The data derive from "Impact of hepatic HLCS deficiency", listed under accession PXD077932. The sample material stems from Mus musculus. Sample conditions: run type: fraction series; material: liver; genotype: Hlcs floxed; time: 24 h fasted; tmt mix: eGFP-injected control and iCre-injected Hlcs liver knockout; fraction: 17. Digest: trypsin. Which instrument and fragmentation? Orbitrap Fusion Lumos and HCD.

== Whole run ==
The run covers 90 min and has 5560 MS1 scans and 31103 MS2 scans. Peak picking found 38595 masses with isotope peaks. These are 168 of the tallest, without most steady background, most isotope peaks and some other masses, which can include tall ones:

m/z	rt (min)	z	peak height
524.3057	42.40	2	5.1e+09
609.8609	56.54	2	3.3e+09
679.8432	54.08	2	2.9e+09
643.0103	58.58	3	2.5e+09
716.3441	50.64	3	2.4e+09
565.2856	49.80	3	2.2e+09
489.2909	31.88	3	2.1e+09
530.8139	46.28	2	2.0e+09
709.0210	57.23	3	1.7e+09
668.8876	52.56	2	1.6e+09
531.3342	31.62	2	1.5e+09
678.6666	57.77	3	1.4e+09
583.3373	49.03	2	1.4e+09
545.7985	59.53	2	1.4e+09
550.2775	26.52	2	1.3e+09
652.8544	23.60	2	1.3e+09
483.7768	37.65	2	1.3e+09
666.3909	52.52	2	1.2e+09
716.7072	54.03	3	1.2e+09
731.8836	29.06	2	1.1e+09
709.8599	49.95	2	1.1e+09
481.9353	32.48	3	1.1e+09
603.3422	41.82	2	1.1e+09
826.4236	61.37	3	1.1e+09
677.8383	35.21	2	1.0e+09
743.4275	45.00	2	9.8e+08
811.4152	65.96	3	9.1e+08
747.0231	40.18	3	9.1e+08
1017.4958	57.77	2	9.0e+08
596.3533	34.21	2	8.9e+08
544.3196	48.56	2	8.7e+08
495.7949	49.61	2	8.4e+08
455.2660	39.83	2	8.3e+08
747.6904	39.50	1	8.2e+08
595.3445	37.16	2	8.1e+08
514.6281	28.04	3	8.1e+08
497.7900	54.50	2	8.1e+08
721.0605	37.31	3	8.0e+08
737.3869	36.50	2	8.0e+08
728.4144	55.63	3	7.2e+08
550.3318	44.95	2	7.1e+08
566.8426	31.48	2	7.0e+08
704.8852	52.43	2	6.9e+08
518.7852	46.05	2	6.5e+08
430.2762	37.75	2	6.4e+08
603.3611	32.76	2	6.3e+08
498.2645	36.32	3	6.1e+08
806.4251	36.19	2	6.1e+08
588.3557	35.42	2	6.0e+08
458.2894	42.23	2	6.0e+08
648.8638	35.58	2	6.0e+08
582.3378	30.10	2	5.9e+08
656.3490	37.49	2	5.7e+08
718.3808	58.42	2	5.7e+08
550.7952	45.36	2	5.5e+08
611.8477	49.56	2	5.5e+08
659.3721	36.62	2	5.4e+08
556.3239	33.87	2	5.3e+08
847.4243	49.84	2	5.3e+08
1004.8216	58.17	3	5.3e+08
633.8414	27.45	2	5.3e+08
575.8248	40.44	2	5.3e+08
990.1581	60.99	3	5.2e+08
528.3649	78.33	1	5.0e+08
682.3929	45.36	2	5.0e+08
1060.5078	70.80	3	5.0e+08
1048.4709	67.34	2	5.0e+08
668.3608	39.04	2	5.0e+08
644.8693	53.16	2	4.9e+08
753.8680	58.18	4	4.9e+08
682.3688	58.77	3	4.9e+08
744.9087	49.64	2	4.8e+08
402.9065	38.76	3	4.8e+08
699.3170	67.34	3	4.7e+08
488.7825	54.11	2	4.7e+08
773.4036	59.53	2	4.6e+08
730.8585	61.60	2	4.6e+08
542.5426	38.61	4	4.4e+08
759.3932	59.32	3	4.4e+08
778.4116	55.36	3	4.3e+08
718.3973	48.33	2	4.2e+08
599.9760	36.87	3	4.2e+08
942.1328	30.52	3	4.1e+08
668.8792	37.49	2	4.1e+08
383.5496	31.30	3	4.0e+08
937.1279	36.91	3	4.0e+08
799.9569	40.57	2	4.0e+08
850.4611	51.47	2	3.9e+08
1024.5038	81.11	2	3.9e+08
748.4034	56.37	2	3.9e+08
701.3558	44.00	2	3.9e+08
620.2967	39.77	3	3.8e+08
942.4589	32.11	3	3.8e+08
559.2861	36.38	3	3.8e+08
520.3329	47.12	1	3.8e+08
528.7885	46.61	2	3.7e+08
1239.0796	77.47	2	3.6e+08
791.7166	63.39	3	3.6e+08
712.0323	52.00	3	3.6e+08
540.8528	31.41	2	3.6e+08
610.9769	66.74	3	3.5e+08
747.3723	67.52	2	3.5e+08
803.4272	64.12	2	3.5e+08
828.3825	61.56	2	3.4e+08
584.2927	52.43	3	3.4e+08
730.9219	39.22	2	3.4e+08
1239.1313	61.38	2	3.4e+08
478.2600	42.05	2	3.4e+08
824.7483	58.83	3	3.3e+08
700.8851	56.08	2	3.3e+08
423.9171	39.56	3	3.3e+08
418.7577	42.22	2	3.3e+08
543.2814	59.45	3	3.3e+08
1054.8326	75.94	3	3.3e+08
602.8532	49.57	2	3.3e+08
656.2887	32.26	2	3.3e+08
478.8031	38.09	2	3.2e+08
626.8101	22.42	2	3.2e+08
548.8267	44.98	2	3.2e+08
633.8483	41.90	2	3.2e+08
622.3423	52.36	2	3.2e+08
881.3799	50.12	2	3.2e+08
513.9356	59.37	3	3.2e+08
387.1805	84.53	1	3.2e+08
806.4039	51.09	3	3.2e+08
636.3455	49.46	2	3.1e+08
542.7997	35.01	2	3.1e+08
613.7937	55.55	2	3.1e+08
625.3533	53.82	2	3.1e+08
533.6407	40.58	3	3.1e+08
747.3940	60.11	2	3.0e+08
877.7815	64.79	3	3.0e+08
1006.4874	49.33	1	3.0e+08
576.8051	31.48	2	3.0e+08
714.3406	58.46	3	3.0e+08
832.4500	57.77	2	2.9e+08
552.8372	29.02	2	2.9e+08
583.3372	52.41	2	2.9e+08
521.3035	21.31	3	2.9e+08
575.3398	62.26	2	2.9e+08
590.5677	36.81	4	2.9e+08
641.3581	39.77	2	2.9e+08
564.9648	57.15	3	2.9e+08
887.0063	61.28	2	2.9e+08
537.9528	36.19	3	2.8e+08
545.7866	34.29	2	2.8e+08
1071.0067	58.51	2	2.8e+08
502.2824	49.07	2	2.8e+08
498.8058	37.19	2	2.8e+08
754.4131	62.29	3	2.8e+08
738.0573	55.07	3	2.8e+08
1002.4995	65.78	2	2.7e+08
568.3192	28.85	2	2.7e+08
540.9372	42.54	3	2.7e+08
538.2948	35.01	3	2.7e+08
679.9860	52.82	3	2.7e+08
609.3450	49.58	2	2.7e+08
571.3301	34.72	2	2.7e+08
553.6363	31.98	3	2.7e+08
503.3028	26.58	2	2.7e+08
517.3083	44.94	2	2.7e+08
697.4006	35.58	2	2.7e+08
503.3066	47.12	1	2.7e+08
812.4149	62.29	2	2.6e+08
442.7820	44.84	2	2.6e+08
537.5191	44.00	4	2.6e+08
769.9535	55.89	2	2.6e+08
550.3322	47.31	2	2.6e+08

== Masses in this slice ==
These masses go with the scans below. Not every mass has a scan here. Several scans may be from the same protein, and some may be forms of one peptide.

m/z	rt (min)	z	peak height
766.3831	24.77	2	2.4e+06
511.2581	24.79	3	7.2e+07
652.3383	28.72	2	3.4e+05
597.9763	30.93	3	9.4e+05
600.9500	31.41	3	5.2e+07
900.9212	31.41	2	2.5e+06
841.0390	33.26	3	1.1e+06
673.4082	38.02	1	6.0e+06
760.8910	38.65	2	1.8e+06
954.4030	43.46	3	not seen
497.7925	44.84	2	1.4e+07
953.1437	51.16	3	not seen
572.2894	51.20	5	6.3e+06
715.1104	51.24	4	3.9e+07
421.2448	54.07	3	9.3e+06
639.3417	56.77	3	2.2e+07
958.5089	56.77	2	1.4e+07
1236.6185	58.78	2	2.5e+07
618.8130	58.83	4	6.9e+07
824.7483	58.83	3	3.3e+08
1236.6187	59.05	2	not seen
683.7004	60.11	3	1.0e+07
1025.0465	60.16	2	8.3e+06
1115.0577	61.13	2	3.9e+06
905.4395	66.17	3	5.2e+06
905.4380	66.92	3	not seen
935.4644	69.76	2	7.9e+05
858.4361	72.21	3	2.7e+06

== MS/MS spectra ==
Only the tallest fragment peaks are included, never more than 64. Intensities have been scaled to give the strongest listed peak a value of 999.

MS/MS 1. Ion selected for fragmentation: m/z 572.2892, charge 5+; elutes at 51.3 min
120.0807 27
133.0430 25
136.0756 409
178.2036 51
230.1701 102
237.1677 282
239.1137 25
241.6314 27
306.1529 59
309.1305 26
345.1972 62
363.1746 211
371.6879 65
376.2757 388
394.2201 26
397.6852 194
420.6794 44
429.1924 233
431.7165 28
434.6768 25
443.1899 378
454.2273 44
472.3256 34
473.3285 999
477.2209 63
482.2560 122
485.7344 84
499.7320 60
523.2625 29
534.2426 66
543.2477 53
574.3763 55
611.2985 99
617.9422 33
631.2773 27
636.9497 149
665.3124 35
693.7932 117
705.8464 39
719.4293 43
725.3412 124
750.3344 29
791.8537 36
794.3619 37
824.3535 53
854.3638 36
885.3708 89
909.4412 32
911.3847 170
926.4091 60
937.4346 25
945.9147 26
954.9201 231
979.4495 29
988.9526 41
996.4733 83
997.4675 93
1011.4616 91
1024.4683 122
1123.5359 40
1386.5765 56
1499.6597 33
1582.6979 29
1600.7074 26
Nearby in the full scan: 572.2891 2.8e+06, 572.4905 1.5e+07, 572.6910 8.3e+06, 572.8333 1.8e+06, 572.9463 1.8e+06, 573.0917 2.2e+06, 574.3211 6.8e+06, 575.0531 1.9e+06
Best hit: [TMT6plex]-DHENC[Carbamidomethyl]ISGEDITHNGIVYTPK[TMT6plex]
Certainty: very strong, 99%
Could also be: none
From: Pregnancy zone protein (Pzp, Q61838)
Peak assignments: 133.0430 = C(cam) immonium; 136.0756 = Y immonium; 230.1701 = cleaved tag; 237.1677 = y2 2+; 239.1137 = TH internal; 241.6314 = b2 2+; 306.1529 = b3 2+; 309.1305 = HNG internal; 345.1972 = b1; 363.1746 = b4 2+; 376.2757 = y1; 434.6768 = b5-NH3 2+; 443.1899 = b5 2+; 473.3285 = y2; 482.2560 = b2; 499.7320 = b6 2+; 534.2426 = b7-H2O 2+; 543.2477 = b7 2+; 574.3763 = y3; 611.2985 = b3; 617.9422 = b14 3+; 636.9497 = b15 3+; 693.7932 = b10 2+; 719.4293 = y4-H2O; 725.3412 = b4; 750.3344 = b11 2+; 791.8537 = b12-H2O 2+; 885.3708 = b5; 926.4091 = b14 2+; 945.9147 = b15-H2O 2+; 954.9201 = b15 2+; 1011.4616 = b16 2+; 1386.5765 = b10; 1499.6597 = b11; 1582.6979 = b12-H2O; 1600.7074 = b12

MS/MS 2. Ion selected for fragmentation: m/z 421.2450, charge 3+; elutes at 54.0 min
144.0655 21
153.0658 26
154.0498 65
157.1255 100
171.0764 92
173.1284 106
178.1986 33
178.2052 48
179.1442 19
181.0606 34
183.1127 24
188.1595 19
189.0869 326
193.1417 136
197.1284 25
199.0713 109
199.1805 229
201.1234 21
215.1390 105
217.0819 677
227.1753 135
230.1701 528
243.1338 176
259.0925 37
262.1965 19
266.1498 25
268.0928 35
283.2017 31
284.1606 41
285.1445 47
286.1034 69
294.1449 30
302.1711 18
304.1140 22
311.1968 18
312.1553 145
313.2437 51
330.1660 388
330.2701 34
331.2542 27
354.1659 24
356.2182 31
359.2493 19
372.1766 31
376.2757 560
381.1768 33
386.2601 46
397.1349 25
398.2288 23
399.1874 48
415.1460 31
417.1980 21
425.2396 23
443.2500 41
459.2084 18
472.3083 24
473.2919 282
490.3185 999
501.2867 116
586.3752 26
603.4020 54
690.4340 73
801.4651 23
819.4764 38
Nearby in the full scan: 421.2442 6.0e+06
Best hit: SELLESLNK[TMT6plex]
Certainty: very strong, 99%
Could also be: none
From: Pregnancy zone protein (Pzp, Q61838)
Peak assignments: 173.1284 = SL-CO internal; 183.1127 = SL-H2O internal; 189.0869 = a2; 199.0713 = b2-H2O; 199.1805 = LL-CO internal; 201.1234 = SL internal; 215.1390 = EL-CO internal; 217.0819 = b2; 227.1753 = LL internal; 230.1701 = cleaved tag; 243.1338 = EL internal; 302.1711 = a3; 312.1553 = b3-H2O; 330.1660 = b3; 356.2182 = ELL internal; 359.2493 = y1-NH3; 376.2757 = y1; 425.2396 = b4-H2O; 443.2500 = b4; 472.3083 = y2-H2O; 473.2919 = y2-NH3; 490.3185 = y2; 586.3752 = y3-NH3; 603.4020 = y3; 690.4340 = y4; 801.4651 = y5-H2O; 819.4764 = y5

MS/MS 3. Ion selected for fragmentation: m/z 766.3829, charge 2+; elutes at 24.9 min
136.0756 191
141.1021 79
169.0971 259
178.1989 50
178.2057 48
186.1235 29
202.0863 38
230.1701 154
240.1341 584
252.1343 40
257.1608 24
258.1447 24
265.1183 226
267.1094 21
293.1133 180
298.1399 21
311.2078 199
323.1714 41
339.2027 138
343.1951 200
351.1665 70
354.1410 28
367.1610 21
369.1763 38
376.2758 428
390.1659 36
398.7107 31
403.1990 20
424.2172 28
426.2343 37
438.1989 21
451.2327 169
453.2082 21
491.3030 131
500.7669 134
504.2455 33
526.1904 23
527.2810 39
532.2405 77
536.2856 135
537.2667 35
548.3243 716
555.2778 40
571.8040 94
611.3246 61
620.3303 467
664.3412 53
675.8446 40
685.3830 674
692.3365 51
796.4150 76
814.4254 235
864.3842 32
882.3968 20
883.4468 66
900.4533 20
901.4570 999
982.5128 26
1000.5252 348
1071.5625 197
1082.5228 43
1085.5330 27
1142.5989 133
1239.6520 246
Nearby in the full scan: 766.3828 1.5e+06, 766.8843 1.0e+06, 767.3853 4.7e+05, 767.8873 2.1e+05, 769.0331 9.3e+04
Best hit: YEPAAVSEHGDK[TMT6plex]
Certainty: very strong, 99%
Could also be: none
From: Sodium/potassium-transporting ATPase subunit alpha-1 (Atp1a1, Q8VDN2)
Peak assignments: 136.0756 = Y immonium; 141.1021 = PA-CO internal; 169.0971 = PA internal; 230.1701 = cleaved tag; 240.1341 = PAA internal; 258.1447 = AVS internal; 265.1183 = a2; 267.1094 = EH internal; 293.1133 = b2; 298.1399 = EPA internal; 339.2027 = PAAV internal; 354.1410 = SEH internal; 369.1763 = EPAA internal; 376.2758 = y1; 390.1659 = b3; 426.2343 = PAAVS internal; 451.2327 = y6 2+; 453.2082 = VSEH internal; 491.3030 = y2; 500.7669 = y7 2+; 504.2455 = a5; 527.2810 = y8-H2O 2+; 532.2405 = b5; 536.2856 = y8 2+; 548.3243 = y3; 555.2778 = PAAVSE internal; 571.8040 = y9 2+; 611.3246 = y10-H2O 2+; 620.3303 = y10 2+; 675.8446 = y11-H2O 2+; 685.3830 = y4; 796.4150 = y5-H2O; 814.4254 = y5; 883.4468 = y6-H2O; 901.4570 = y6; 982.5128 = y7-H2O; 1000.5252 = y7; 1071.5625 = y8; 1142.5989 = y9; 1239.6520 = y10

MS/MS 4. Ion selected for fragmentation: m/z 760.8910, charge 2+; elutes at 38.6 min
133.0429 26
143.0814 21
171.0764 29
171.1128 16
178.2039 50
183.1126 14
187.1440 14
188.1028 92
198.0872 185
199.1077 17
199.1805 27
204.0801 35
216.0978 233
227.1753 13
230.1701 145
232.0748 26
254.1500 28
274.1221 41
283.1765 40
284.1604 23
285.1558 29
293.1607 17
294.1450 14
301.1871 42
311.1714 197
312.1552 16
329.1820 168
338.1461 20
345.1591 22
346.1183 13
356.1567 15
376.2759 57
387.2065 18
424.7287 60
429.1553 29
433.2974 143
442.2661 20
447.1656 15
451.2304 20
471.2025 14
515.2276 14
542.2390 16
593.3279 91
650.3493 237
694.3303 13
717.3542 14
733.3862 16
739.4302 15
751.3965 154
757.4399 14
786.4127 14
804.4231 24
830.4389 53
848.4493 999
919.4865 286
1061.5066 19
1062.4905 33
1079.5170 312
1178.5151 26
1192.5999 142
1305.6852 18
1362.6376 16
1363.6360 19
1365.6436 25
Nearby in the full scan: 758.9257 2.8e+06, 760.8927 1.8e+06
Best hit: NTIIC[Carbamidomethyl]APTGC[Carbamidomethyl]GK[TMT6plex]
Certainty: very strong, 99%
Could also be: none
From: Antiviral innate immune response receptor RIG-I (Rigi, Q6Q899)
Peak assignments: 133.0429 = C(cam) immonium; 171.1128 = PT-CO internal; 188.1028 = a2; 198.0872 = b2-H2O; 199.1077 = PT internal; 199.1805 = II-CO internal; 204.0801 = C[Carbamidomethyl]A-CO internal; 216.0978 = b2; 227.1753 = II internal; 230.1701 = cleaved tag; 232.0748 = C[Carbamidomethyl]A internal; 274.1221 = IC[Carbamidomethyl] internal; 301.1871 = a3; 311.1714 = b3-H2O; 312.1552 = b3-NH3; 329.1820 = b3; 345.1591 = IC[Carbamidomethyl]A internal; 376.2759 = y1; 387.2065 = IIC[Carbamidomethyl] internal; 424.7287 = y6 2+; 433.2974 = y2; 442.2661 = b4; 593.3279 = y3; 650.3493 = y4; 733.3862 = y5-H2O; 751.3965 = y5; 830.4389 = y6-H2O; 848.4493 = y6; 919.4865 = y7; 1061.5066 = y8-H2O; 1062.4905 = y8-NH3; 1079.5170 = y8; 1192.5999 = y9; 1305.6852 = y10

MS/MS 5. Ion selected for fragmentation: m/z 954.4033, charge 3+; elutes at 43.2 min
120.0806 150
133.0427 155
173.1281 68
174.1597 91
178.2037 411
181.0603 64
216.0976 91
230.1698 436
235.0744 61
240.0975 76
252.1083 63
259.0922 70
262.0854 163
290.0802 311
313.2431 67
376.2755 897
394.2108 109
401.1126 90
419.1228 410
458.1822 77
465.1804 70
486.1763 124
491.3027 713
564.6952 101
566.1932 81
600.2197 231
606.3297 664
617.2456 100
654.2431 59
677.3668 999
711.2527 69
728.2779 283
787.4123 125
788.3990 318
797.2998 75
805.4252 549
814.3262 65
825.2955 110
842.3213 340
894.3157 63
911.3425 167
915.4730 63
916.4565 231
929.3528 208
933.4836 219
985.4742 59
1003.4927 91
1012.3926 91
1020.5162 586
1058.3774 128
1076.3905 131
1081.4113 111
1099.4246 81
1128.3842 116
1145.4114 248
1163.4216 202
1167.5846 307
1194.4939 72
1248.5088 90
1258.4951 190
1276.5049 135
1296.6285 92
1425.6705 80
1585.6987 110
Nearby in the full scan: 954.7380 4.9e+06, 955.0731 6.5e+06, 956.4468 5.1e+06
Best hit: STC[Carbamidomethyl]HNQNSM[Oxidation]SIC[Carbamidomethyl]EEFSQQADDK[TMT6plex]
Certainty: very strong, 99%
Could also be: none
From: Pregnancy zone protein (Pzp, Q61838)
Peak assignments: 120.0806 = F immonium; 133.0427 = C(cam) immonium; 216.0976 = SQ internal; 230.1698 = cleaved tag; 235.0744 = SM[Oxidation] internal; 252.1083 = HN internal; 259.0922 = EE internal; 262.0854 = TC[Carbamidomethyl] internal; 290.0802 = C[Carbamidomethyl]E internal; 376.2755 = y1; 394.2108 = y5-H2O 2+; 401.1126 = C[Carbamidomethyl]EE-H2O internal; 419.1228 = C[Carbamidomethyl]EE internal; 458.1822 = a4; 465.1804 = b8 2+; 486.1763 = b4; 491.3027 = y2; 566.1932 = C[Carbamidomethyl]EEF internal; 600.2197 = b5; 606.3297 = y3; 677.3668 = y4; 711.2527 = b6-NH3; 728.2779 = b6; 787.4123 = y5-H2O; 788.3990 = y5-NH3; 805.4252 = y5; 814.3262 = a7; 825.2955 = b7-NH3; 842.3213 = b7; 911.3425 = b8-H2O; 915.4730 = y6-H2O; 916.4565 = y6-NH3; 929.3528 = b8; 933.4836 = y6; 1003.4927 = y7-NH3; 1012.3926 = b9-CH4SO; 1020.5162 = y7; 1058.3774 = b9-H2O; 1076.3905 = b9; 1099.4246 = b10-CH4SO; 1145.4114 = b10-H2O; 1163.4216 = b10; 1167.5846 = y8; 1248.5088 = a11; 1258.4951 = b11-H2O; 1276.5049 = b11; 1296.6285 = y9; 1425.6705 = y10; 1585.6987 = y11

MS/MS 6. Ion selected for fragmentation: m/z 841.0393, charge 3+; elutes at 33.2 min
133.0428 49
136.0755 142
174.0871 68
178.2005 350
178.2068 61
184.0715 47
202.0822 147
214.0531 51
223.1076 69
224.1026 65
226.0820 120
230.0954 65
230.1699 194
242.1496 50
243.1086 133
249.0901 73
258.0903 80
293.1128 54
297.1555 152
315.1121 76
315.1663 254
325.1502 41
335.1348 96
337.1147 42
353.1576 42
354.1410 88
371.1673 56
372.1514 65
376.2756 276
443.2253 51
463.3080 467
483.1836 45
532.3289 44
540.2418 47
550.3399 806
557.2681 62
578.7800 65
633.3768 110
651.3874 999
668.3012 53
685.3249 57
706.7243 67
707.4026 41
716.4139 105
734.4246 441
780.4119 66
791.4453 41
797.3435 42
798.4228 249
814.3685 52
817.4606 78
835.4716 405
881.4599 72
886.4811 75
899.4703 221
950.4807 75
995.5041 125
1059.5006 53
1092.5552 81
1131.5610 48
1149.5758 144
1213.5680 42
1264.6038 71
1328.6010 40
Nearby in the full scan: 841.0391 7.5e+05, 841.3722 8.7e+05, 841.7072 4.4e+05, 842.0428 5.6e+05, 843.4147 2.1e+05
Best hit: NSIQNQESYEDGPC[Carbamidomethyl]TM[Oxidation]TSSK[TMT6plex]
Certainty: very strong, 99%
Could also be: none
From: Trafficking protein particle complex 8 (Trappc8, A0A286YCX6)
Peak assignments: 133.0428 = C(cam) immonium; 136.0755 = Y immonium; 174.0871 = a2; 184.0715 = b2-H2O; 202.0822 = b2; 230.0954 = PC[Carbamidomethyl]-CO internal; 230.1699 = cleaved tag; 242.1496 = IQ internal; 243.1086 = QN internal; 249.0901 = TM[Oxidation] internal; 258.0903 = PC[Carbamidomethyl] internal; 293.1128 = YE internal; 297.1555 = b3-H2O; 315.1121 = GPC[Carbamidomethyl] internal; 315.1663 = b3; 354.1410 = NQE-H2O internal; 371.1673 = QNQ internal; 372.1514 = NQE internal; 376.2756 = y1; 443.2253 = b4; 463.3080 = y2; 532.3289 = y3-H2O; 540.2418 = b5-NH3; 550.3399 = y3; 557.2681 = b5; 578.7800 = y8 2+; 633.3768 = y4-H2O; 651.3874 = y4; 668.3012 = b6-NH3; 685.3249 = b6; 734.4246 = y5-CH4SO; 780.4119 = y5-H2O; 797.3435 = b7-NH3; 798.4228 = y5; 814.3685 = b7; 835.4716 = y6-CH4SO; 881.4599 = y6-H2O; 899.4703 = y6; 995.5041 = y7-CH4SO; 1059.5006 = y7; 1092.5552 = y8-CH4SO; 1149.5758 = y9-CH4SO; 1213.5680 = y9; 1264.6038 = y10-CH4SO; 1328.6010 = y10

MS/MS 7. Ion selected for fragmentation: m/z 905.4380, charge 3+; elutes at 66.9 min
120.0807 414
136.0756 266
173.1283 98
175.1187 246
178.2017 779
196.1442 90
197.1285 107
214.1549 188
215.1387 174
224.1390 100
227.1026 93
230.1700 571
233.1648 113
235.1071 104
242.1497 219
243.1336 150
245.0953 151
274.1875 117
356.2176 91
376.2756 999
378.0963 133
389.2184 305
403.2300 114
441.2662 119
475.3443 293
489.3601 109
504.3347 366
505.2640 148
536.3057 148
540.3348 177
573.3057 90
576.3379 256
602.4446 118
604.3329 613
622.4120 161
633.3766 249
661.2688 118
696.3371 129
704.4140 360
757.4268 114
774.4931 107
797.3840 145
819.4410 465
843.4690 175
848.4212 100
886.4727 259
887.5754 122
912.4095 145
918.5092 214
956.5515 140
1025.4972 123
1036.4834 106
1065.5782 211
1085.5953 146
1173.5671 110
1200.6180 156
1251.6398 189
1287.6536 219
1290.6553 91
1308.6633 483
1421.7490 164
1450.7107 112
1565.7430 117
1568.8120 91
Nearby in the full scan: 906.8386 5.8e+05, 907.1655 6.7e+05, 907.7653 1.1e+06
Best hit: [TMT6plex]-AM[Oxidation]GVPM[Oxidation]MGLDYSDEINQVVEVR
Certainty: strong, 95%
Could also be: none
From: Pregnancy zone protein (Pzp, Q61838)
Peak assignments: 136.0756 = Y immonium; 175.1187 = y1; 230.1700 = cleaved tag; 274.1875 = y2; 403.2300 = y3; 441.2662 = b3-CH4SO; 505.2640 = b3; 540.3348 = b4-CH4SO; 576.3379 = a4; 604.3329 = b4; 661.2688 = PM[Oxidation]MGLD internal; 843.4690 = y7; 848.4212 = b6; 956.5515 = y8; 1036.4834 = b8; 1085.5953 = y9; 1200.6180 = y10; 1287.6536 = y11; 1450.7107 = y12; 1565.7430 = y13

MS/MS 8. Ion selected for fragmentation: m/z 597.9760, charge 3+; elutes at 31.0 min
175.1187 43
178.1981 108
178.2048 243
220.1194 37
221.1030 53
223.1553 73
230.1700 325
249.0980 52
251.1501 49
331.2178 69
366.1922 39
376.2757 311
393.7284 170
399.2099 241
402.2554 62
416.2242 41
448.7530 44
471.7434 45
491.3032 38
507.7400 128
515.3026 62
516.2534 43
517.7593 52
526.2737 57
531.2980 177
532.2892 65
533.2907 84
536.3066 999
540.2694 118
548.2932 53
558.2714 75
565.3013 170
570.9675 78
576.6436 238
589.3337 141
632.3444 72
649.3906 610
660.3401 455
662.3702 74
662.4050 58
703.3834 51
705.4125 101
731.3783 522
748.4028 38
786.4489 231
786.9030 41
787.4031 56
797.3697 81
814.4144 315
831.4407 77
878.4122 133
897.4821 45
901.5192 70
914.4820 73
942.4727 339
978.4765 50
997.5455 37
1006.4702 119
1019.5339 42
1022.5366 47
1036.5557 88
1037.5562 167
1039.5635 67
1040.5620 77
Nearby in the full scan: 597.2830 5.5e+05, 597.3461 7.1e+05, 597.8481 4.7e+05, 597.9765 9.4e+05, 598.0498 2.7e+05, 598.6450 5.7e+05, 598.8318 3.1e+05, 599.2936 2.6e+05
Best hit: [TMT6plex]-TAEEAM[Oxidation]QHIC[Carbamidomethyl]K[TMT6plex]
Certainty: very strong, 99%
Could also be: none
From: Antiviral innate immune response receptor RIG-I (Rigi, Q6Q899)
Peak assignments: 223.1553 = HI-CO internal; 230.1700 = cleaved tag; 251.1501 = HI internal; 331.2178 = b1; 376.2757 = y1; 393.7284 = y4 2+; 402.2554 = b2; 531.2980 = b3; 536.3066 = y2; 576.6436 = prec-CH4SO 3+; 632.3444 = a4; 649.3906 = y3; 660.3401 = b4; 703.3834 = a5; 731.3783 = b5; 786.4489 = y4; 814.4144 = b6-CH4SO; 878.4122 = b6; 897.4821 = y5-NH3; 942.4727 = b7-CH4SO; 978.4765 = a7; 997.5455 = y6-CH4SO; 1006.4702 = b7

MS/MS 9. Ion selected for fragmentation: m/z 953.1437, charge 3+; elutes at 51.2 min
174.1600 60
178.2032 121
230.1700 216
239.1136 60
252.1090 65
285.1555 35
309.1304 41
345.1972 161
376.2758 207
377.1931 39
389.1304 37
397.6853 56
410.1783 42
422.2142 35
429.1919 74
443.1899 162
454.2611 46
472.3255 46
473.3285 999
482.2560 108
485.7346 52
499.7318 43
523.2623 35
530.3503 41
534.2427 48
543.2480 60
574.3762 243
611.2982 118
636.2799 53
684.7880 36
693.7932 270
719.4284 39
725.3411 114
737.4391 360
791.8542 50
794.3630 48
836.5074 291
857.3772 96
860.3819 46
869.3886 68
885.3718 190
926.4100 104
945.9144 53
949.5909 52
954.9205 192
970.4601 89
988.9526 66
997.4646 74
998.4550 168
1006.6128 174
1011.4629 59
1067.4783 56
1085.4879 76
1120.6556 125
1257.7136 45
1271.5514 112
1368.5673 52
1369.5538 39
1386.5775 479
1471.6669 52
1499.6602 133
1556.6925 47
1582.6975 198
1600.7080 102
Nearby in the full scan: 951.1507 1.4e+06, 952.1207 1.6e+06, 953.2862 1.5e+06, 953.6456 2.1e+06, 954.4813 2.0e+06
The same neutral mass as scan 1, at another charge and at about the same time. Shared peaks include that scan's b11, b12, b14 2+, b15 2+, b16 2+, y1, y2 and y3.
Best hit: [TMT6plex]-DHENC[Carbamidomethyl]ISGEDITHNGIVYTPK[TMT6plex]
Certainty: very strong, 99%
Could also be: none
From: Pregnancy zone protein (Pzp, Q61838)
Peak assignments: 230.1700 = cleaved tag; 239.1136 = TH internal; 252.1090 = HN internal; 285.1555 = NGI internal; 309.1304 = HNG internal; 345.1972 = b1; 376.2758 = y1; 389.1304 = SGED internal; 410.1783 = THNG internal; 422.2142 = HNGI internal; 443.1899 = b5 2+; 454.2611 = a2; 473.3285 = y2; 482.2560 = b2; 499.7318 = b6 2+; 534.2427 = b7-H2O 2+; 543.2480 = b7 2+; 574.3762 = y3; 611.2982 = b3; 636.2799 = b9 2+; 684.7880 = b10-H2O 2+; 693.7932 = b10 2+; 719.4284 = y4-H2O; 725.3411 = b4; 737.4391 = y4; 791.8542 = b12-H2O 2+; 836.5074 = y5; 857.3772 = a5; 860.3819 = b13-H2O 2+; 869.3886 = b13 2+; 885.3718 = b5; 926.4100 = b14 2+; 945.9144 = b15-H2O 2+; 949.5909 = y6; 954.9205 = b15 2+; 970.4601 = a6; 998.4550 = b6; 1006.6128 = y7; 1011.4629 = b16 2+; 1067.4783 = b7-H2O; 1085.4879 = b7; 1120.6556 = y8; 1257.7136 = y9; 1271.5514 = b9; 1368.5673 = b10-H2O; 1369.5538 = b10-NH3; 1386.5775 = b10; 1471.6669 = a11; 1499.6602 = b11; 1582.6975 = b12-H2O; 1600.7080 = b12

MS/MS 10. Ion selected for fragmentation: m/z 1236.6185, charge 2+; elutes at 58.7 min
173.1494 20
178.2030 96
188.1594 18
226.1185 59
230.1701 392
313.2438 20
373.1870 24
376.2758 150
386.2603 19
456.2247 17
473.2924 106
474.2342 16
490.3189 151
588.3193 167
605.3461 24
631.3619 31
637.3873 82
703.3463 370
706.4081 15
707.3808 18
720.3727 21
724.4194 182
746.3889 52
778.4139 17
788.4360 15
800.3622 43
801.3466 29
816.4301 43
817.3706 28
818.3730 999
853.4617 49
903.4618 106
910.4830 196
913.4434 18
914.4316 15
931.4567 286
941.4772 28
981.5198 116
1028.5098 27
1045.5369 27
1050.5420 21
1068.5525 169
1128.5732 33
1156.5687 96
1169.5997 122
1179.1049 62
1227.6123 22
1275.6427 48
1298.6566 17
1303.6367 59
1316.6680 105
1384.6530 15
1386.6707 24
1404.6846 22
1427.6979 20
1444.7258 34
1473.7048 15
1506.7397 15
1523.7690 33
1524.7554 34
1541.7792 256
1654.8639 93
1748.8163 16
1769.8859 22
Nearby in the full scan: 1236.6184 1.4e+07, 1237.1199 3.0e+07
Best hit: DK[TMT6plex]DDDLPQFTSAGESFNK[TMT6plex]
Certainty: very strong, 99%
Could also be: none
From: Cytosol aminopeptidase (Lap3, Q9CPY7)
Peak assignments: 226.1185 = PQ internal; 230.1701 = cleaved tag; 373.1870 = PQF internal; 376.2758 = y1; 473.2924 = b2; 474.2342 = PQFT internal; 490.3189 = y2; 588.3193 = b3; 637.3873 = y3; 703.3463 = b4; 706.4081 = y4-H2O; 724.4194 = y4; 800.3622 = b5-H2O; 801.3466 = b5-NH3; 818.3730 = b5; 853.4617 = y5; 903.4618 = a6; 910.4830 = y6; 913.4434 = b6-H2O; 914.4316 = b6-NH3; 931.4567 = b6; 981.5198 = y7; 1028.5098 = b7; 1050.5420 = y8-H2O; 1068.5525 = y8; 1128.5732 = a8; 1156.5687 = b8; 1169.5997 = y9; 1179.1049 = y17 2+; 1227.6123 = prec-H2O 2+; 1275.6427 = a9; 1298.6566 = y10-H2O; 1303.6367 = b9; 1316.6680 = y10; 1386.6707 = b10-H2O; 1404.6846 = b10; 1427.6979 = y11-NH3; 1444.7258 = y11; 1473.7048 = b11-H2O; 1523.7690 = y12-H2O; 1524.7554 = y12-NH3; 1541.7792 = y12; 1654.8639 = y13; 1748.8163 = b14; 1769.8859 = y14

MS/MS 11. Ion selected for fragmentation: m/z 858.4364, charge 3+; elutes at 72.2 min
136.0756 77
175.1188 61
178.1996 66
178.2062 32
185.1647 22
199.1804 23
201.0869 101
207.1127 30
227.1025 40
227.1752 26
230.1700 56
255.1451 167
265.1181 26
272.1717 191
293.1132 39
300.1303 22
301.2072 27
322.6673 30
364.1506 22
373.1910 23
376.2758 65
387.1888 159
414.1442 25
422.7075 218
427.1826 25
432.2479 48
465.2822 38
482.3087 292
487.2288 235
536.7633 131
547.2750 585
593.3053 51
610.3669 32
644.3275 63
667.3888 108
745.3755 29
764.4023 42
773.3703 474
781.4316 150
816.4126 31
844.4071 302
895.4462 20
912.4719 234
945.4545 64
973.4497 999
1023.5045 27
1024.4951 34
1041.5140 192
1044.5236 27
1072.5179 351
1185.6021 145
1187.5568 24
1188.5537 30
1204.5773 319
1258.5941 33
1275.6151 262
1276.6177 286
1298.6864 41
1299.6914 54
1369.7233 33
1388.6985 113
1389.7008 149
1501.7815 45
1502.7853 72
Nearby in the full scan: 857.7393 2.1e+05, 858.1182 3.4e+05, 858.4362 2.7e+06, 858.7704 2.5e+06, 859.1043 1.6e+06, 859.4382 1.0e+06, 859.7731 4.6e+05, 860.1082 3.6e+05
Best hit: [TMT6plex]-AMDPEAEVLLAYEMNGQPLPR
Certainty: very strong, 99%
Could also be: none
From: Sulfite oxidase, mitochondrial (Suox, Q8R086)
Peak assignments: 136.0756 = Y immonium; 175.1188 = y1; 199.1804 = LL-CO internal; 201.0869 = EA internal; 227.1025 = PE internal; 227.1752 = LL internal; 230.1700 = cleaved tag; 255.1451 = y2-NH3; 265.1181 = YE-CO internal; 272.1717 = y2; 293.1132 = YE internal; 300.1303 = NGQ internal; 301.2072 = b1; 364.1506 = AYE internal; 427.1826 = PEAE internal; 432.2479 = b2; 465.2822 = y4-NH3; 482.3087 = y4; 547.2750 = b3; 610.3669 = y5; 644.3275 = b4; 667.3888 = y6; 745.3755 = a5; 764.4023 = y7-NH3; 773.3703 = b5; 781.4316 = y7; 816.4126 = a6; 844.4071 = b6; 895.4462 = y8-NH3; 912.4719 = y8; 945.4545 = a7; 973.4497 = b7; 1023.5045 = y9-H2O; 1024.4951 = y9-NH3; 1041.5140 = y9; 1044.5236 = a8; 1072.5179 = b8; 1185.6021 = b9; 1187.5568 = y10-NH3; 1188.5537 = y10-NH3 iso1; 1204.5773 = y10; 1258.5941 = y11-NH3; 1275.6151 = y11; 1276.6177 = y11 iso1; 1298.6864 = b10; 1299.6914 = b10 iso1; 1369.7233 = b11; 1388.6985 = y12; 1389.7008 = y12 iso1; 1501.7815 = y13; 1502.7853 = y13 iso1

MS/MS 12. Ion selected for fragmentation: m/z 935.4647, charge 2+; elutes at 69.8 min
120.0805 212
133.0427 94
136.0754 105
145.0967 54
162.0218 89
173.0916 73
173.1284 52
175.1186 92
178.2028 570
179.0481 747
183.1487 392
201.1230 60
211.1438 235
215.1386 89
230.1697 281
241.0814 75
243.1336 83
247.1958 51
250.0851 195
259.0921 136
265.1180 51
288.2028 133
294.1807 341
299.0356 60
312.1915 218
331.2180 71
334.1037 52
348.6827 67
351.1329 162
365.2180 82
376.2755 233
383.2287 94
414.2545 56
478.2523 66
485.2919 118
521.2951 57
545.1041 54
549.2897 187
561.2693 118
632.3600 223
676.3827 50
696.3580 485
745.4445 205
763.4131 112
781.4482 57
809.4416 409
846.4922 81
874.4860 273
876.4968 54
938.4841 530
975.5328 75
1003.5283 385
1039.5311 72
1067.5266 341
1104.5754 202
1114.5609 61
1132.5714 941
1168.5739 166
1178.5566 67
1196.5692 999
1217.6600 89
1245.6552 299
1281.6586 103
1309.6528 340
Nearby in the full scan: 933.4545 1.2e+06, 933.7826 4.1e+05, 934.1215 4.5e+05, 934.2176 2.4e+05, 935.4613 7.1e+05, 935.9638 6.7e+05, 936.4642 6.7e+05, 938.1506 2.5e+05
Best hit: [TMT6plex]-TM[Oxidation]AFLEEELPITAC[Carbamidomethyl]
Certainty: very strong, 99%
Could also be: none
From: Pregnancy zone protein (Pzp, Q61838)
Peak assignments: 120.0805 = F immonium; 133.0427 = C(cam) immonium; 179.0481 = y1; 230.1697 = cleaved tag; 250.0851 = y2; 294.1807 = PIT-H2O internal; 312.1915 = PIT internal; 331.2180 = b1; 351.1329 = y3; 383.2287 = PITA internal; 414.2545 = b2-CH4SO; 478.2523 = b2; 485.2919 = b3-CH4SO; 521.2951 = a3; 549.2897 = b3; 561.2693 = y5; 632.3600 = b4-CH4SO; 696.3580 = b4; 745.4445 = b5-CH4SO; 781.4482 = a5; 809.4416 = b5; 874.4860 = b6-CH4SO; 938.4841 = b6; 1003.5283 = b7-CH4SO; 1039.5311 = a7; 1067.5266 = b7; 1132.5714 = b8-CH4SO; 1168.5739 = a8; 1178.5566 = b8-H2O; 1196.5692 = b8; 1245.6552 = b9-CH4SO; 1281.6586 = a9; 1309.6528 = b9

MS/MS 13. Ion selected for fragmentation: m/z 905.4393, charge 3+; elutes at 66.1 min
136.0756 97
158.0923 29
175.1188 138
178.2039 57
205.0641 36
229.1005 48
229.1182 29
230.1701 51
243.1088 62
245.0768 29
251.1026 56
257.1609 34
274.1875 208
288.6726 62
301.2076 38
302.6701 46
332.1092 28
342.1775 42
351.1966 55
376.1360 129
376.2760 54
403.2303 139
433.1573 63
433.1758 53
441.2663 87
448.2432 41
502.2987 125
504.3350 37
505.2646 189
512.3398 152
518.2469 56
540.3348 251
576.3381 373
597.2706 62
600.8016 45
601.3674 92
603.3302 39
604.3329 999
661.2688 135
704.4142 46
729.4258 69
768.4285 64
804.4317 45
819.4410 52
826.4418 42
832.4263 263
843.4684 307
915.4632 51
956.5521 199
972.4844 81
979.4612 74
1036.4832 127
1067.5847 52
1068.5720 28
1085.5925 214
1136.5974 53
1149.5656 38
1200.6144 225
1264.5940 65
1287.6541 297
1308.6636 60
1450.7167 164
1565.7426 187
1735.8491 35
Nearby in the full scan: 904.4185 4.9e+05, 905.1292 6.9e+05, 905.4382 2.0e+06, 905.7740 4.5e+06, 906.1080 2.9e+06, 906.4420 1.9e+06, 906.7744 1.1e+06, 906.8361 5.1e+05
The same precursor as scan 7. A modification may sit on another residue here, which would move the fragments between the two sites. Recurring here: scan 7's y3, y7, y8, y9, y10, y11, y12 and y13.
Best hit: [TMT6plex]-AM[Oxidation]GVPMM[Oxidation]GLDYSDEINQVVEVR
Certainty: strong, 95%
Could also be: none
From: Pregnancy zone protein (Pzp, Q61838)
Peak assignments: 136.0756 = Y immonium; 158.0923 = y1-NH3; 175.1188 = y1; 205.0641 = M[Oxidation]G internal; 229.1005 = PM internal; 229.1182 = LD internal; 230.1701 = cleaved tag; 243.1088 = NQ internal; 245.0768 = DE internal; 251.1026 = YS internal; 257.1609 = y2-NH3; 274.1875 = y2; 301.2076 = b1; 332.1092 = SDE internal; 342.1775 = NQV internal; 376.1360 = PMM[Oxidation] internal; 403.2303 = y3; 433.1573 = PMM[Oxidation]G internal; 433.1758 = M[Oxidation]GLD internal; 441.2663 = b3-CH4SO; 448.2432 = b2; 502.2987 = y4; 505.2646 = b3; 540.3348 = b4-CH4SO; 576.3381 = a4; 601.3674 = y5; 604.3329 = b4; 661.2688 = PMM[Oxidation]GLD internal; 729.4258 = y6; 768.4285 = b6-CH4SO; 804.4317 = a6; 826.4418 = y7-NH3; 832.4263 = b6; 843.4684 = y7; 915.4632 = b7-CH4SO; 956.5521 = y8; 972.4844 = b8-CH4SO; 979.4612 = b7; 1036.4832 = b8; 1067.5847 = y9-H2O; 1068.5720 = y9-NH3; 1085.5925 = y9; 1149.5656 = b9; 1200.6144 = y10; 1264.5940 = b10; 1287.6541 = y11; 1450.7167 = y12; 1565.7426 = y13; 1735.8491 = y15

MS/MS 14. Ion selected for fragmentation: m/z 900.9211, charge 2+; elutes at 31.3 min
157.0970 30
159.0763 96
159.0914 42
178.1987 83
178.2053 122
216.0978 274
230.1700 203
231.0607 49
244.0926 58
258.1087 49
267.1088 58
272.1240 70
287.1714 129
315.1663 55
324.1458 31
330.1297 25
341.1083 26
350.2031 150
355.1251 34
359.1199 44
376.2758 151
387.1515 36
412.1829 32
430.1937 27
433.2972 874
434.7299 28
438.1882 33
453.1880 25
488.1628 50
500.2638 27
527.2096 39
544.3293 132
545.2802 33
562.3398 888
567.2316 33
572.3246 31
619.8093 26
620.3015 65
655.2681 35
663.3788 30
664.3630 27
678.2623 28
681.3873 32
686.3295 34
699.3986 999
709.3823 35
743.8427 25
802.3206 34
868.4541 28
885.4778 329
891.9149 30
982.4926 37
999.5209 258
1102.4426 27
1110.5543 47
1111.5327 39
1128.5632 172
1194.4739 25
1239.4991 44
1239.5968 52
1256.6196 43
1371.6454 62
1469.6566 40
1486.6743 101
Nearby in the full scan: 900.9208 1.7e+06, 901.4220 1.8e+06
Best hit: SAGVDDQENWHEGK[TMT6plex]
Certainty: very strong, 99%
Could also be: none
From: Cytosol aminopeptidase (Lap3, Q9CPY7)
Peak assignments: 157.0970 = GV internal; 159.0763 = b2; 159.0914 = W immonium; 216.0978 = b3; 230.1700 = cleaved tag; 231.0607 = DD internal; 244.0926 = DQ internal; 258.1087 = QE internal; 267.1088 = HE internal; 272.1240 = GVD internal; 287.1714 = a4; 315.1663 = b4; 324.1458 = WH internal; 330.1297 = VDD internal; 359.1199 = DDQ internal; 376.2758 = y1; 387.1515 = GVDD internal; 412.1829 = b5-H2O; 430.1937 = b5; 433.2972 = y2; 438.1882 = NWH internal; 453.1880 = WHE internal; 488.1628 = DDQE internal; 527.2096 = b6-H2O; 544.3293 = y3-H2O; 562.3398 = y3; 567.2316 = ENWH internal; 619.8093 = y8-H2O 2+; 620.3015 = y8-NH3 2+; 655.2681 = b7-H2O; 681.3873 = y4-H2O; 686.3295 = y9 2+; 699.3986 = y4; 743.8427 = y10 2+; 802.3206 = b8; 868.4541 = y5-NH3; 885.4778 = y5; 891.9149 = prec-H2O 2+; 982.4926 = y6-NH3; 999.5209 = y6; 1102.4426 = b10; 1110.5543 = y7-H2O; 1111.5327 = y7-NH3; 1128.5632 = y7; 1239.4991 = b11; 1239.5968 = y8-NH3; 1256.6196 = y8; 1371.6454 = y9; 1469.6566 = y10-NH3; 1486.6743 = y10

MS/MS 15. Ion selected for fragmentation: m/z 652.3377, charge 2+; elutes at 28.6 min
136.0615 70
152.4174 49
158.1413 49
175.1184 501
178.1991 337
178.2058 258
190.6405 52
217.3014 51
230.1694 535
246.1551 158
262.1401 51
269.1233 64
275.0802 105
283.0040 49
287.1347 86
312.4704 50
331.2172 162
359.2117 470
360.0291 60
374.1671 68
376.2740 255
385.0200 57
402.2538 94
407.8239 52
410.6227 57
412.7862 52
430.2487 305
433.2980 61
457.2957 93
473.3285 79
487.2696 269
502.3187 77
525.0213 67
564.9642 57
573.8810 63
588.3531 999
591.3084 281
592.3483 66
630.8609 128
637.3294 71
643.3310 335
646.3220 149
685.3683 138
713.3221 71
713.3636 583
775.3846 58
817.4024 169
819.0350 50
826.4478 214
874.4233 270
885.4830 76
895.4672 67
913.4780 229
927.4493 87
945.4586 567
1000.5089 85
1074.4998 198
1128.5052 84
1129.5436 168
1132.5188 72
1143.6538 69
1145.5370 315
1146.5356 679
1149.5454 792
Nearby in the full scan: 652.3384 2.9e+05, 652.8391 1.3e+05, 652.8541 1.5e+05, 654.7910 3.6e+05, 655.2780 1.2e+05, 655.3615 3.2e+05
Best hit: [TMT6plex]-EAGPELSSER
Certainty: very strong, 99%
Could also be: none
From: Rho guanine nucleotide exchange factor 40 (Arhgef40, Q3UPH7)
Peak assignments: 175.1184 = y1; 230.1694 = cleaved tag; 287.1347 = y2-NH3; 331.2172 = a1; 359.2117 = b1; 374.1671 = y3-NH3; 402.2538 = a2; 430.2487 = b2; 487.2696 = b3; 591.3084 = y5; 643.3310 = prec-H2O 2+; 685.3683 = a5; 713.3636 = b5; 817.4024 = y7; 826.4478 = b6; 874.4233 = y8; 885.4830 = a7; 895.4672 = b7-H2O; 913.4780 = b7; 927.4493 = y9-H2O; 945.4586 = y9; 1000.5089 = b8; 1129.5436 = b9

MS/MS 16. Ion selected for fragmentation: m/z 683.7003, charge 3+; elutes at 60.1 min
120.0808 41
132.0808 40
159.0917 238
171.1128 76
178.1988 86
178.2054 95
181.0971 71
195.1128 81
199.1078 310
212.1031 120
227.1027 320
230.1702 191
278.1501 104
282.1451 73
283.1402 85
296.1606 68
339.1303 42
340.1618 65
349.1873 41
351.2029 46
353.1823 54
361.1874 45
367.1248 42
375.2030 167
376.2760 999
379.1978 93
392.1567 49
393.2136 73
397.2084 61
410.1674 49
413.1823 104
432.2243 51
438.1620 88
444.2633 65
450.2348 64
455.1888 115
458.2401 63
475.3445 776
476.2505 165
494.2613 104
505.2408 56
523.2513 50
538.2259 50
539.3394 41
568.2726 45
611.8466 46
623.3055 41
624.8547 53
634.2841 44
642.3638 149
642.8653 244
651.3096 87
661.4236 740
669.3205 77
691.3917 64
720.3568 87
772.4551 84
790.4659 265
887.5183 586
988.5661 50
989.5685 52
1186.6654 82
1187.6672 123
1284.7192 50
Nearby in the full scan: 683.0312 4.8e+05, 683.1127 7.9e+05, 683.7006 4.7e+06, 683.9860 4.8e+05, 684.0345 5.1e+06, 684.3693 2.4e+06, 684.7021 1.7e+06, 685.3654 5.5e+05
Best hit: DGPNALTPPPTTPEWVK[TMT6plex]
Certainty: very strong, 99%
Could also be: none
From: Sodium/potassium-transporting ATPase subunit alpha-1 (Atp1a1, Q8VDN2) (or a close relative)
Peak assignments: 159.0917 = W immonium; 171.1128 = TP-CO internal; 181.0971 = TP-H2O internal; 195.1128 = PP internal; 199.1078 = TP internal; 212.1031 = PN internal; 227.1027 = PE internal; 230.1702 = cleaved tag; 278.1501 = TPP-H2O internal; 283.1402 = PNA internal; 296.1606 = TPP internal; 340.1618 = GPNA internal; 367.1248 = b4-NH3; 376.2760 = y1; 393.2136 = TPPP internal; 397.2084 = PPTT internal; 413.1823 = PEW internal; 438.1620 = b5-NH3; 444.2633 = y5 2+; 455.1888 = b5; 475.3445 = y2; 494.2613 = PPPTT internal; 568.2726 = b6; 623.3055 = PPTTPE internal; 642.3638 = y9 2+; 651.3096 = b7-H2O; 661.4236 = y3; 669.3205 = b7; 772.4551 = y4-H2O; 790.4659 = y4; 887.5183 = y5; 988.5661 = y6; 989.5685 = y6 iso1; 1186.6654 = y8

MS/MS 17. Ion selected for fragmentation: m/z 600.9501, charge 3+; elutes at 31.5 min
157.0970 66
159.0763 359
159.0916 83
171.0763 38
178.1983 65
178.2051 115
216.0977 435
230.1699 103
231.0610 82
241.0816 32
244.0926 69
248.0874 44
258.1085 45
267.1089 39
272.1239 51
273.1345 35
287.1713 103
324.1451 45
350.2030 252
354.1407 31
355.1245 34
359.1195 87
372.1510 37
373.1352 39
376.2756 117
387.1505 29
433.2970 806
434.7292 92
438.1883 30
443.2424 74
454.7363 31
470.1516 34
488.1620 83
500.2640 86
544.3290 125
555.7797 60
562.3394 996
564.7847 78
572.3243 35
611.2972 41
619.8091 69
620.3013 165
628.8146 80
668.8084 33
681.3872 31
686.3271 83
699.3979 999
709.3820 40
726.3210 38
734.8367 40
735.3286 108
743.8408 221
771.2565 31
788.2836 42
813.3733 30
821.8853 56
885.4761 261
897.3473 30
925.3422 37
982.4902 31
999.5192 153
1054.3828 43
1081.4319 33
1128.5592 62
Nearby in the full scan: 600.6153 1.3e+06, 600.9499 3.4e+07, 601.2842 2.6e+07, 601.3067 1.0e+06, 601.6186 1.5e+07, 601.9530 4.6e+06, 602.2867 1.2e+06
Same neutral mass as scan 14, in a different charge state and at about the same time. Recurring here: that scan's y2, y3, y4, y5, y6, y7, y9 2+ and y10 2+.
Best hit: SAGVDDQENWHEGK[TMT6plex]
Certainty: very strong, 99%
Could also be: none
From: Cytosol aminopeptidase (Lap3, Q9CPY7)
Peak assignments: 157.0970 = GV internal; 159.0763 = b2; 159.0916 = W immonium; 216.0977 = b3; 230.1699 = cleaved tag; 231.0610 = DD internal; 244.0926 = DQ internal; 258.1085 = QE internal; 267.1089 = HE internal; 272.1239 = GVD internal; 324.1451 = WH internal; 350.2030 = y4 2+; 354.1407 = QEN-H2O internal; 355.1245 = DQE-H2O internal; 359.1195 = DDQ internal; 372.1510 = QEN internal; 373.1352 = DQE internal; 376.2756 = y1; 387.1505 = GVDD internal; 433.2970 = y2; 434.7292 = y5-NH3 2+; 438.1883 = NWH internal; 443.2424 = y5 2+; 488.1620 = DDQE internal; 500.2640 = y6 2+; 544.3290 = y3-H2O; 555.7797 = y7-H2O 2+; 562.3394 = y3; 564.7847 = y7 2+; 619.8091 = y8-H2O 2+; 620.3013 = y8-NH3 2+; 628.8146 = y8 2+; 681.3872 = y4-H2O; 686.3271 = y9 2+; 699.3979 = y4; 734.8367 = y10-H2O 2+; 735.3286 = y10-NH3 2+; 743.8408 = y10 2+; 813.3733 = y12-NH3 2+; 821.8853 = y12 2+; 885.4761 = y5; 982.4902 = y6-NH3; 999.5192 = y6; 1128.5592 = y7

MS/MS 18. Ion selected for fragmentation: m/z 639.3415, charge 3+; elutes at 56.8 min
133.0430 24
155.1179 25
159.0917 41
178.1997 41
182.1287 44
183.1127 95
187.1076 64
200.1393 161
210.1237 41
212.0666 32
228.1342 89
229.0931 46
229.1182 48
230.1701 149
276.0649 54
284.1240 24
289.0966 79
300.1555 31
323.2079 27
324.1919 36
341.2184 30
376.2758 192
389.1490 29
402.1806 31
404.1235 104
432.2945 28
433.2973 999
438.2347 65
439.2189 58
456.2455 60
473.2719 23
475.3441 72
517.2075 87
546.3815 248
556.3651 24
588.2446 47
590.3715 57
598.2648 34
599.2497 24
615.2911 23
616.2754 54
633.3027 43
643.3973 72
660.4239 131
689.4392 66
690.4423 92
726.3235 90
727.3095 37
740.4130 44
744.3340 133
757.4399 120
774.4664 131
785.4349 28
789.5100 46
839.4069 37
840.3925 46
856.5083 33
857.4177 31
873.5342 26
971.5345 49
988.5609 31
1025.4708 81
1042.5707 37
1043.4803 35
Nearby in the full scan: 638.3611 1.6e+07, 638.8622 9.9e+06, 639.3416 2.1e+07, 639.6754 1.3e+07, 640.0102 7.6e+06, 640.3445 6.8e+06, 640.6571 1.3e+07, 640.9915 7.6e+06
Best hit: QVIDC[Carbamidomethyl]QLADVNNLGK[TMT6plex]
Certainty: very strong, 99%
Could also be: none
From: Cytosol aminopeptidase (Lap3, Q9CPY7)
Peak assignments: 133.0430 = C(cam) immonium; 200.1393 = a2; 210.1237 = b2-H2O; 228.1342 = b2; 229.0931 = NN internal; 229.1182 = ID internal; 230.1701 = cleaved tag; 276.0649 = DC[Carbamidomethyl] internal; 289.0966 = C[Carbamidomethyl]Q internal; 300.1555 = LAD internal; 323.2079 = b3-H2O; 324.1919 = b3-NH3; 341.2184 = b3; 376.2758 = y1; 389.1490 = IDC[Carbamidomethyl] internal; 402.1806 = C[Carbamidomethyl]QL internal; 404.1235 = DC[Carbamidomethyl]Q internal; 433.2973 = y2; 438.2347 = b4-H2O; 439.2189 = b4-NH3; 456.2455 = b4; 517.2075 = IDC[Carbamidomethyl]Q internal; 546.3815 = y3; 598.2648 = b5-H2O; 599.2497 = b5-NH3; 616.2754 = b5; 643.3973 = y4-NH3; 660.4239 = y4; 726.3235 = b6-H2O; 727.3095 = b6-NH3; 744.3340 = b6; 757.4399 = y5-NH3; 774.4664 = y5; 839.4069 = b7-H2O; 840.3925 = b7-NH3; 856.5083 = y6-NH3; 857.4177 = b7; 873.5342 = y6; 971.5345 = y7-NH3; 988.5609 = y7; 1025.4708 = b9-H2O; 1042.5707 = y8-NH3; 1043.4803 = b9

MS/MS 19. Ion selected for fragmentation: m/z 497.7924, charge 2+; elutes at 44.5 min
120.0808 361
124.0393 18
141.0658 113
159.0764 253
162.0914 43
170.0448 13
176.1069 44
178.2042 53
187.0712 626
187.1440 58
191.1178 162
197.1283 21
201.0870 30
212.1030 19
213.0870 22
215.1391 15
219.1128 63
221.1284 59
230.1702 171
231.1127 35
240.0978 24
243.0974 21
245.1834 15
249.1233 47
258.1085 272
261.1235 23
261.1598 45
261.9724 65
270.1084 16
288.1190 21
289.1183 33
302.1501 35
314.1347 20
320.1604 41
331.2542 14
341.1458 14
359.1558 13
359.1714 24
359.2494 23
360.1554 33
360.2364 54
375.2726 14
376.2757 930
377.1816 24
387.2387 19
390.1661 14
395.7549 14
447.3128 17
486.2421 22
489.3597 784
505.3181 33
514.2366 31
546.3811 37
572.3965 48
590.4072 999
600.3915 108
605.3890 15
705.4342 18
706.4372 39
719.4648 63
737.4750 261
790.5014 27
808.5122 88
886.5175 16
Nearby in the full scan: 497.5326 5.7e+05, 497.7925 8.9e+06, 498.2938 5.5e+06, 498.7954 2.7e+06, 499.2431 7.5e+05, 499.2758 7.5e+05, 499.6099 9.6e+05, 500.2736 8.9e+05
Best hit: GEAFTLK[TMT6plex]
Certainty: very strong, 98%
Could also be: none
From: Pregnancy zone protein (Pzp, Q61838) (or a close relative)
Peak assignments: 120.0808 = F immonium; 159.0764 = a2; 187.0712 = b2; 187.1440 = TL-CO internal; 191.1178 = AF-CO internal; 197.1283 = TL-H2O internal; 201.0870 = EA internal; 215.1391 = TL internal; 219.1128 = AF internal; 221.1284 = FT-CO internal; 230.1702 = cleaved tag; 231.1127 = FT-H2O internal; 240.0978 = b3-H2O; 249.1233 = FT internal; 258.1085 = b3; 302.1501 = AFT-H2O internal; 320.1604 = AFT internal; 359.2494 = y1-NH3; 360.2364 = y4-H2O 2+; 376.2757 = y1; 395.7549 = y5-H2O 2+; 489.3597 = y2; 572.3965 = y3-H2O; 590.4072 = y3; 719.4648 = y4-H2O; 737.4750 = y4; 790.5014 = y5-H2O; 808.5122 = y5

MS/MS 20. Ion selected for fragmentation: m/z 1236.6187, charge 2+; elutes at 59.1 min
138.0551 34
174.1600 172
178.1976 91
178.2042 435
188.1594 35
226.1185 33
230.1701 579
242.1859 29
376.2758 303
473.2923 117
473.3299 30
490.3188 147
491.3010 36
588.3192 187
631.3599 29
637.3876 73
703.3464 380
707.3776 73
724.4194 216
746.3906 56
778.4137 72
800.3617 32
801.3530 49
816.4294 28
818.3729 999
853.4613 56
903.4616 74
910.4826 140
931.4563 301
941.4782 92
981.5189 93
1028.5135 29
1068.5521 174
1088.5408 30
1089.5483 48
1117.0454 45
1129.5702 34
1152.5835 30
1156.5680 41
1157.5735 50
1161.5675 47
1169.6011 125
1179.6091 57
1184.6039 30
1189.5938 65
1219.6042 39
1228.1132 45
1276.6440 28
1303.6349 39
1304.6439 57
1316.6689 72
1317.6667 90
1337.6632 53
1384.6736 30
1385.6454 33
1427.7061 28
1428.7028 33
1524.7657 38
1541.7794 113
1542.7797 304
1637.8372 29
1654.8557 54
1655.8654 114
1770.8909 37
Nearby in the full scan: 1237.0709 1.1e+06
The same precursor as scan 10 and at about the same time. The peaks in common include scan 10's y5, y6, y7, y8, y9, y10, y12 and y13.
Best hit: DK[TMT6plex]DDDLPQFTSAGESFNK[TMT6plex]
Certainty: very strong, 99%
Could also be: none
From: Cytosol aminopeptidase (Lap3, Q9CPY7)
Peak assignments: 226.1185 = PQ internal; 230.1701 = cleaved tag; 376.2758 = y1; 473.2923 = b2; 490.3188 = y2; 588.3192 = b3; 637.3876 = y3; 703.3464 = b4; 724.4194 = y4; 800.3617 = b5-H2O; 801.3530 = b5-NH3; 818.3729 = b5; 853.4613 = y5; 903.4616 = a6; 910.4826 = y6; 931.4563 = b6; 981.5189 = y7; 1028.5135 = b7; 1068.5521 = y8; 1152.5835 = y9-NH3; 1156.5680 = b8; 1157.5735 = b8 iso1; 1169.6011 = y9; 1228.1132 = prec-NH3 2+; 1303.6349 = b9; 1304.6439 = b9 iso1; 1316.6689 = y10; 1317.6667 = y10 iso1; 1427.7061 = y11-NH3; 1428.7028 = y11-NH3 iso1; 1524.7657 = y12-NH3; 1541.7794 = y12; 1637.8372 = y13-NH3; 1654.8557 = y13

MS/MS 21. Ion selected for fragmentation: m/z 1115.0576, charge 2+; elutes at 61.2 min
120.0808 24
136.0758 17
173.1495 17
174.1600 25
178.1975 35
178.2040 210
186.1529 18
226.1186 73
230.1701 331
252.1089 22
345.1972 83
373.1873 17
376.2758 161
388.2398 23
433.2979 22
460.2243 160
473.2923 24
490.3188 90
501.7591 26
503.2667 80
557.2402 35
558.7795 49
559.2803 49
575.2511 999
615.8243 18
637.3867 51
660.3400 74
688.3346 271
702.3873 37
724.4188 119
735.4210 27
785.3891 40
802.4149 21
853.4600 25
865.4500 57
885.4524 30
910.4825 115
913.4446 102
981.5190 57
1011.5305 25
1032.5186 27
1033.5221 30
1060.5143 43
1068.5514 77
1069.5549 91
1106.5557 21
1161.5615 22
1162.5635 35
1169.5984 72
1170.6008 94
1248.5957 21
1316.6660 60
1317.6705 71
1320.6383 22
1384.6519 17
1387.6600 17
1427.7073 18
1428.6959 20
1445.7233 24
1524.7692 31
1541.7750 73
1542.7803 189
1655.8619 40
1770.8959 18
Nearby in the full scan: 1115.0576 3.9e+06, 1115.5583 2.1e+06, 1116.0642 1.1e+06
Relative to scan 10, this peptide measures about 243.12 Da lighter. The peaks in common include scan 10's y4, y5, y6, y7, y8, y9, y10 and y12. Moved by the same mass: that scan's b3 to 345.1972 (b1 here), b4 to 460.2243 (b2 here), b5 to 575.2511 (b3 here), b6 to 688.3346 (b4 here), b7 to 785.3891 (b5 here).
Best hit: [TMT6plex]-DDDLPQFTSAGESFNK[TMT6plex]
Certainty: very strong, 99%
Could also be: none
From: Cytosol aminopeptidase (Lap3, Q9CPY7)
Peak assignments: 120.0808 = F immonium; 226.1186 = PQ internal; 230.1701 = cleaved tag; 345.1972 = b1; 373.1873 = PQF internal; 376.2758 = y1; 460.2243 = b2; 473.2923 = y2-NH3; 490.3188 = y2; 557.2402 = b3-H2O; 575.2511 = b3; 637.3867 = y3; 660.3400 = a4; 688.3346 = b4; 724.4188 = y4; 785.3891 = b5; 853.4600 = y5; 885.4524 = y14 2+; 910.4825 = y6; 913.4446 = b6; 981.5190 = y7; 1032.5186 = a7; 1033.5221 = a7 iso1; 1060.5143 = b7; 1068.5514 = y8; 1069.5549 = y8 iso1; 1161.5615 = b8; 1169.5984 = y9; 1170.6008 = y9 iso1; 1248.5957 = b9; 1316.6660 = y10; 1317.6705 = y10 iso1; 1427.7073 = y11-NH3; 1541.7750 = y12

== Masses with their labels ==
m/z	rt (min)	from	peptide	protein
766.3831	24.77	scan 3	YEPAAVSEHGDK[TMT6plex]	Atp1a1
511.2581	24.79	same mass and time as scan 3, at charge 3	YEPAAVSEHGDK[TMT6plex]	Atp1a1
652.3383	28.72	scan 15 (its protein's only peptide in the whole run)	[TMT6plex]-EAGPELSSER	Arhgef40 (rests on one peptide)
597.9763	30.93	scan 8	[TMT6plex]-TAEEAM[Oxidation]QHIC[Carbamidomethyl]K[TMT6plex]	Rigi
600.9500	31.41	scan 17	SAGVDDQENWHEGK[TMT6plex]	Lap3
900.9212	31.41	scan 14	SAGVDDQENWHEGK[TMT6plex]	Lap3
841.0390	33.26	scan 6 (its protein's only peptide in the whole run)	NSIQNQESYEDGPC[Carbamidomethyl]TM[Oxidation]TSSK[TMT6plex]	Trappc8 (rests on one peptide)
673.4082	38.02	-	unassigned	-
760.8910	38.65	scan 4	NTIIC[Carbamidomethyl]APTGC[Carbamidomethyl]GK[TMT6plex]	Rigi
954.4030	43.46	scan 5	STC[Carbamidomethyl]HNQNSM[Oxidation]SIC[Carbamidomethyl]EEFSQQADDK[TMT6plex]	Pzp
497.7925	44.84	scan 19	GEAFTLK[TMT6plex]	Pzp (or a close relative)
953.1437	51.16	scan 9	[TMT6plex]-DHENC[Carbamidomethyl]ISGEDITHNGIVYTPK[TMT6plex]	Pzp
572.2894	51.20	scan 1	[TMT6plex]-DHENC[Carbamidomethyl]ISGEDITHNGIVYTPK[TMT6plex]	Pzp
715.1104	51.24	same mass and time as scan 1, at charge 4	[TMT6plex]-DHENC[Carbamidomethyl]ISGEDITHNGIVYTPK[TMT6plex]	Pzp
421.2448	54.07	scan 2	SELLESLNK[TMT6plex]	Pzp
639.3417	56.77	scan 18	QVIDC[Carbamidomethyl]QLADVNNLGK[TMT6plex]	Lap3
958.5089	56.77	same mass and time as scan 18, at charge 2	QVIDC[Carbamidomethyl]QLADVNNLGK[TMT6plex]	Lap3
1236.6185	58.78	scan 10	DK[TMT6plex]DDDLPQFTSAGESFNK[TMT6plex]	Lap3
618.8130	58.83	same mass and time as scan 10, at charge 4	DK[TMT6plex]DDDLPQFTSAGESFNK[TMT6plex]	Lap3
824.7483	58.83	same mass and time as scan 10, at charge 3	DK[TMT6plex]DDDLPQFTSAGESFNK[TMT6plex]	Lap3
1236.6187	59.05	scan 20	DK[TMT6plex]DDDLPQFTSAGESFNK[TMT6plex]	Lap3
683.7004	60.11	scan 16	DGPNALTPPPTTPEWVK[TMT6plex]	Atp1a1 (or a close relative)
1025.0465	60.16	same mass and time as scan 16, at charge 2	DGPNALTPPPTTPEWVK[TMT6plex]	Atp1a1 (or a close relative)
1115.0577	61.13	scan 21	[TMT6plex]-DDDLPQFTSAGESFNK[TMT6plex]	Lap3
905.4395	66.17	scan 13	[TMT6plex]-AM[Oxidation]GVPMM[Oxidation]GLDYSDEINQVVEVR	Pzp
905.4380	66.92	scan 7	[TMT6plex]-AM[Oxidation]GVPM[Oxidation]MGLDYSDEINQVVEVR	Pzp
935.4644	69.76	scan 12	[TMT6plex]-TM[Oxidation]AFLEEELPITAC[Carbamidomethyl]	Pzp
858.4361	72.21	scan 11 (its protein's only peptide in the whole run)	[TMT6plex]-AMDPEAEVLLAYEMNGQPLPR	Suox (rests on one peptide)

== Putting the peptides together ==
- Scans 1, 2, 5, 7, 9, 12, 13 and 19: 6 peptides of Pregnancy zone protein (Pzp, Q61838). These scans cover residues 236-249, 275-296, 638-658, 719-740, 817-823 and 1176-1184 of its 1495 residues. 1 of the peptides could also come from a close relative.
- Scans 3 and 16: 2 peptides of Sodium/potassium-transporting ATPase subunit alpha-1 (Atp1a1, Q8VDN2). These scans cover residues 10-21 and 75-91 of its 1023 residues. 1 of the peptides could also come from a close relative.
- Scans 4 and 8: 2 peptides of Antiviral innate immune response receptor RIG-I (Rigi, Q6Q899). These scans cover residues 260-271 and 420-430 of its 926 residues.
- Scans 10, 14, 17, 18, 20 and 21: 4 peptides of Cytosol aminopeptidase (Lap3, Q9CPY7). These scans cover residues 44-61, 105-118 and 441-455 of its 519 residues.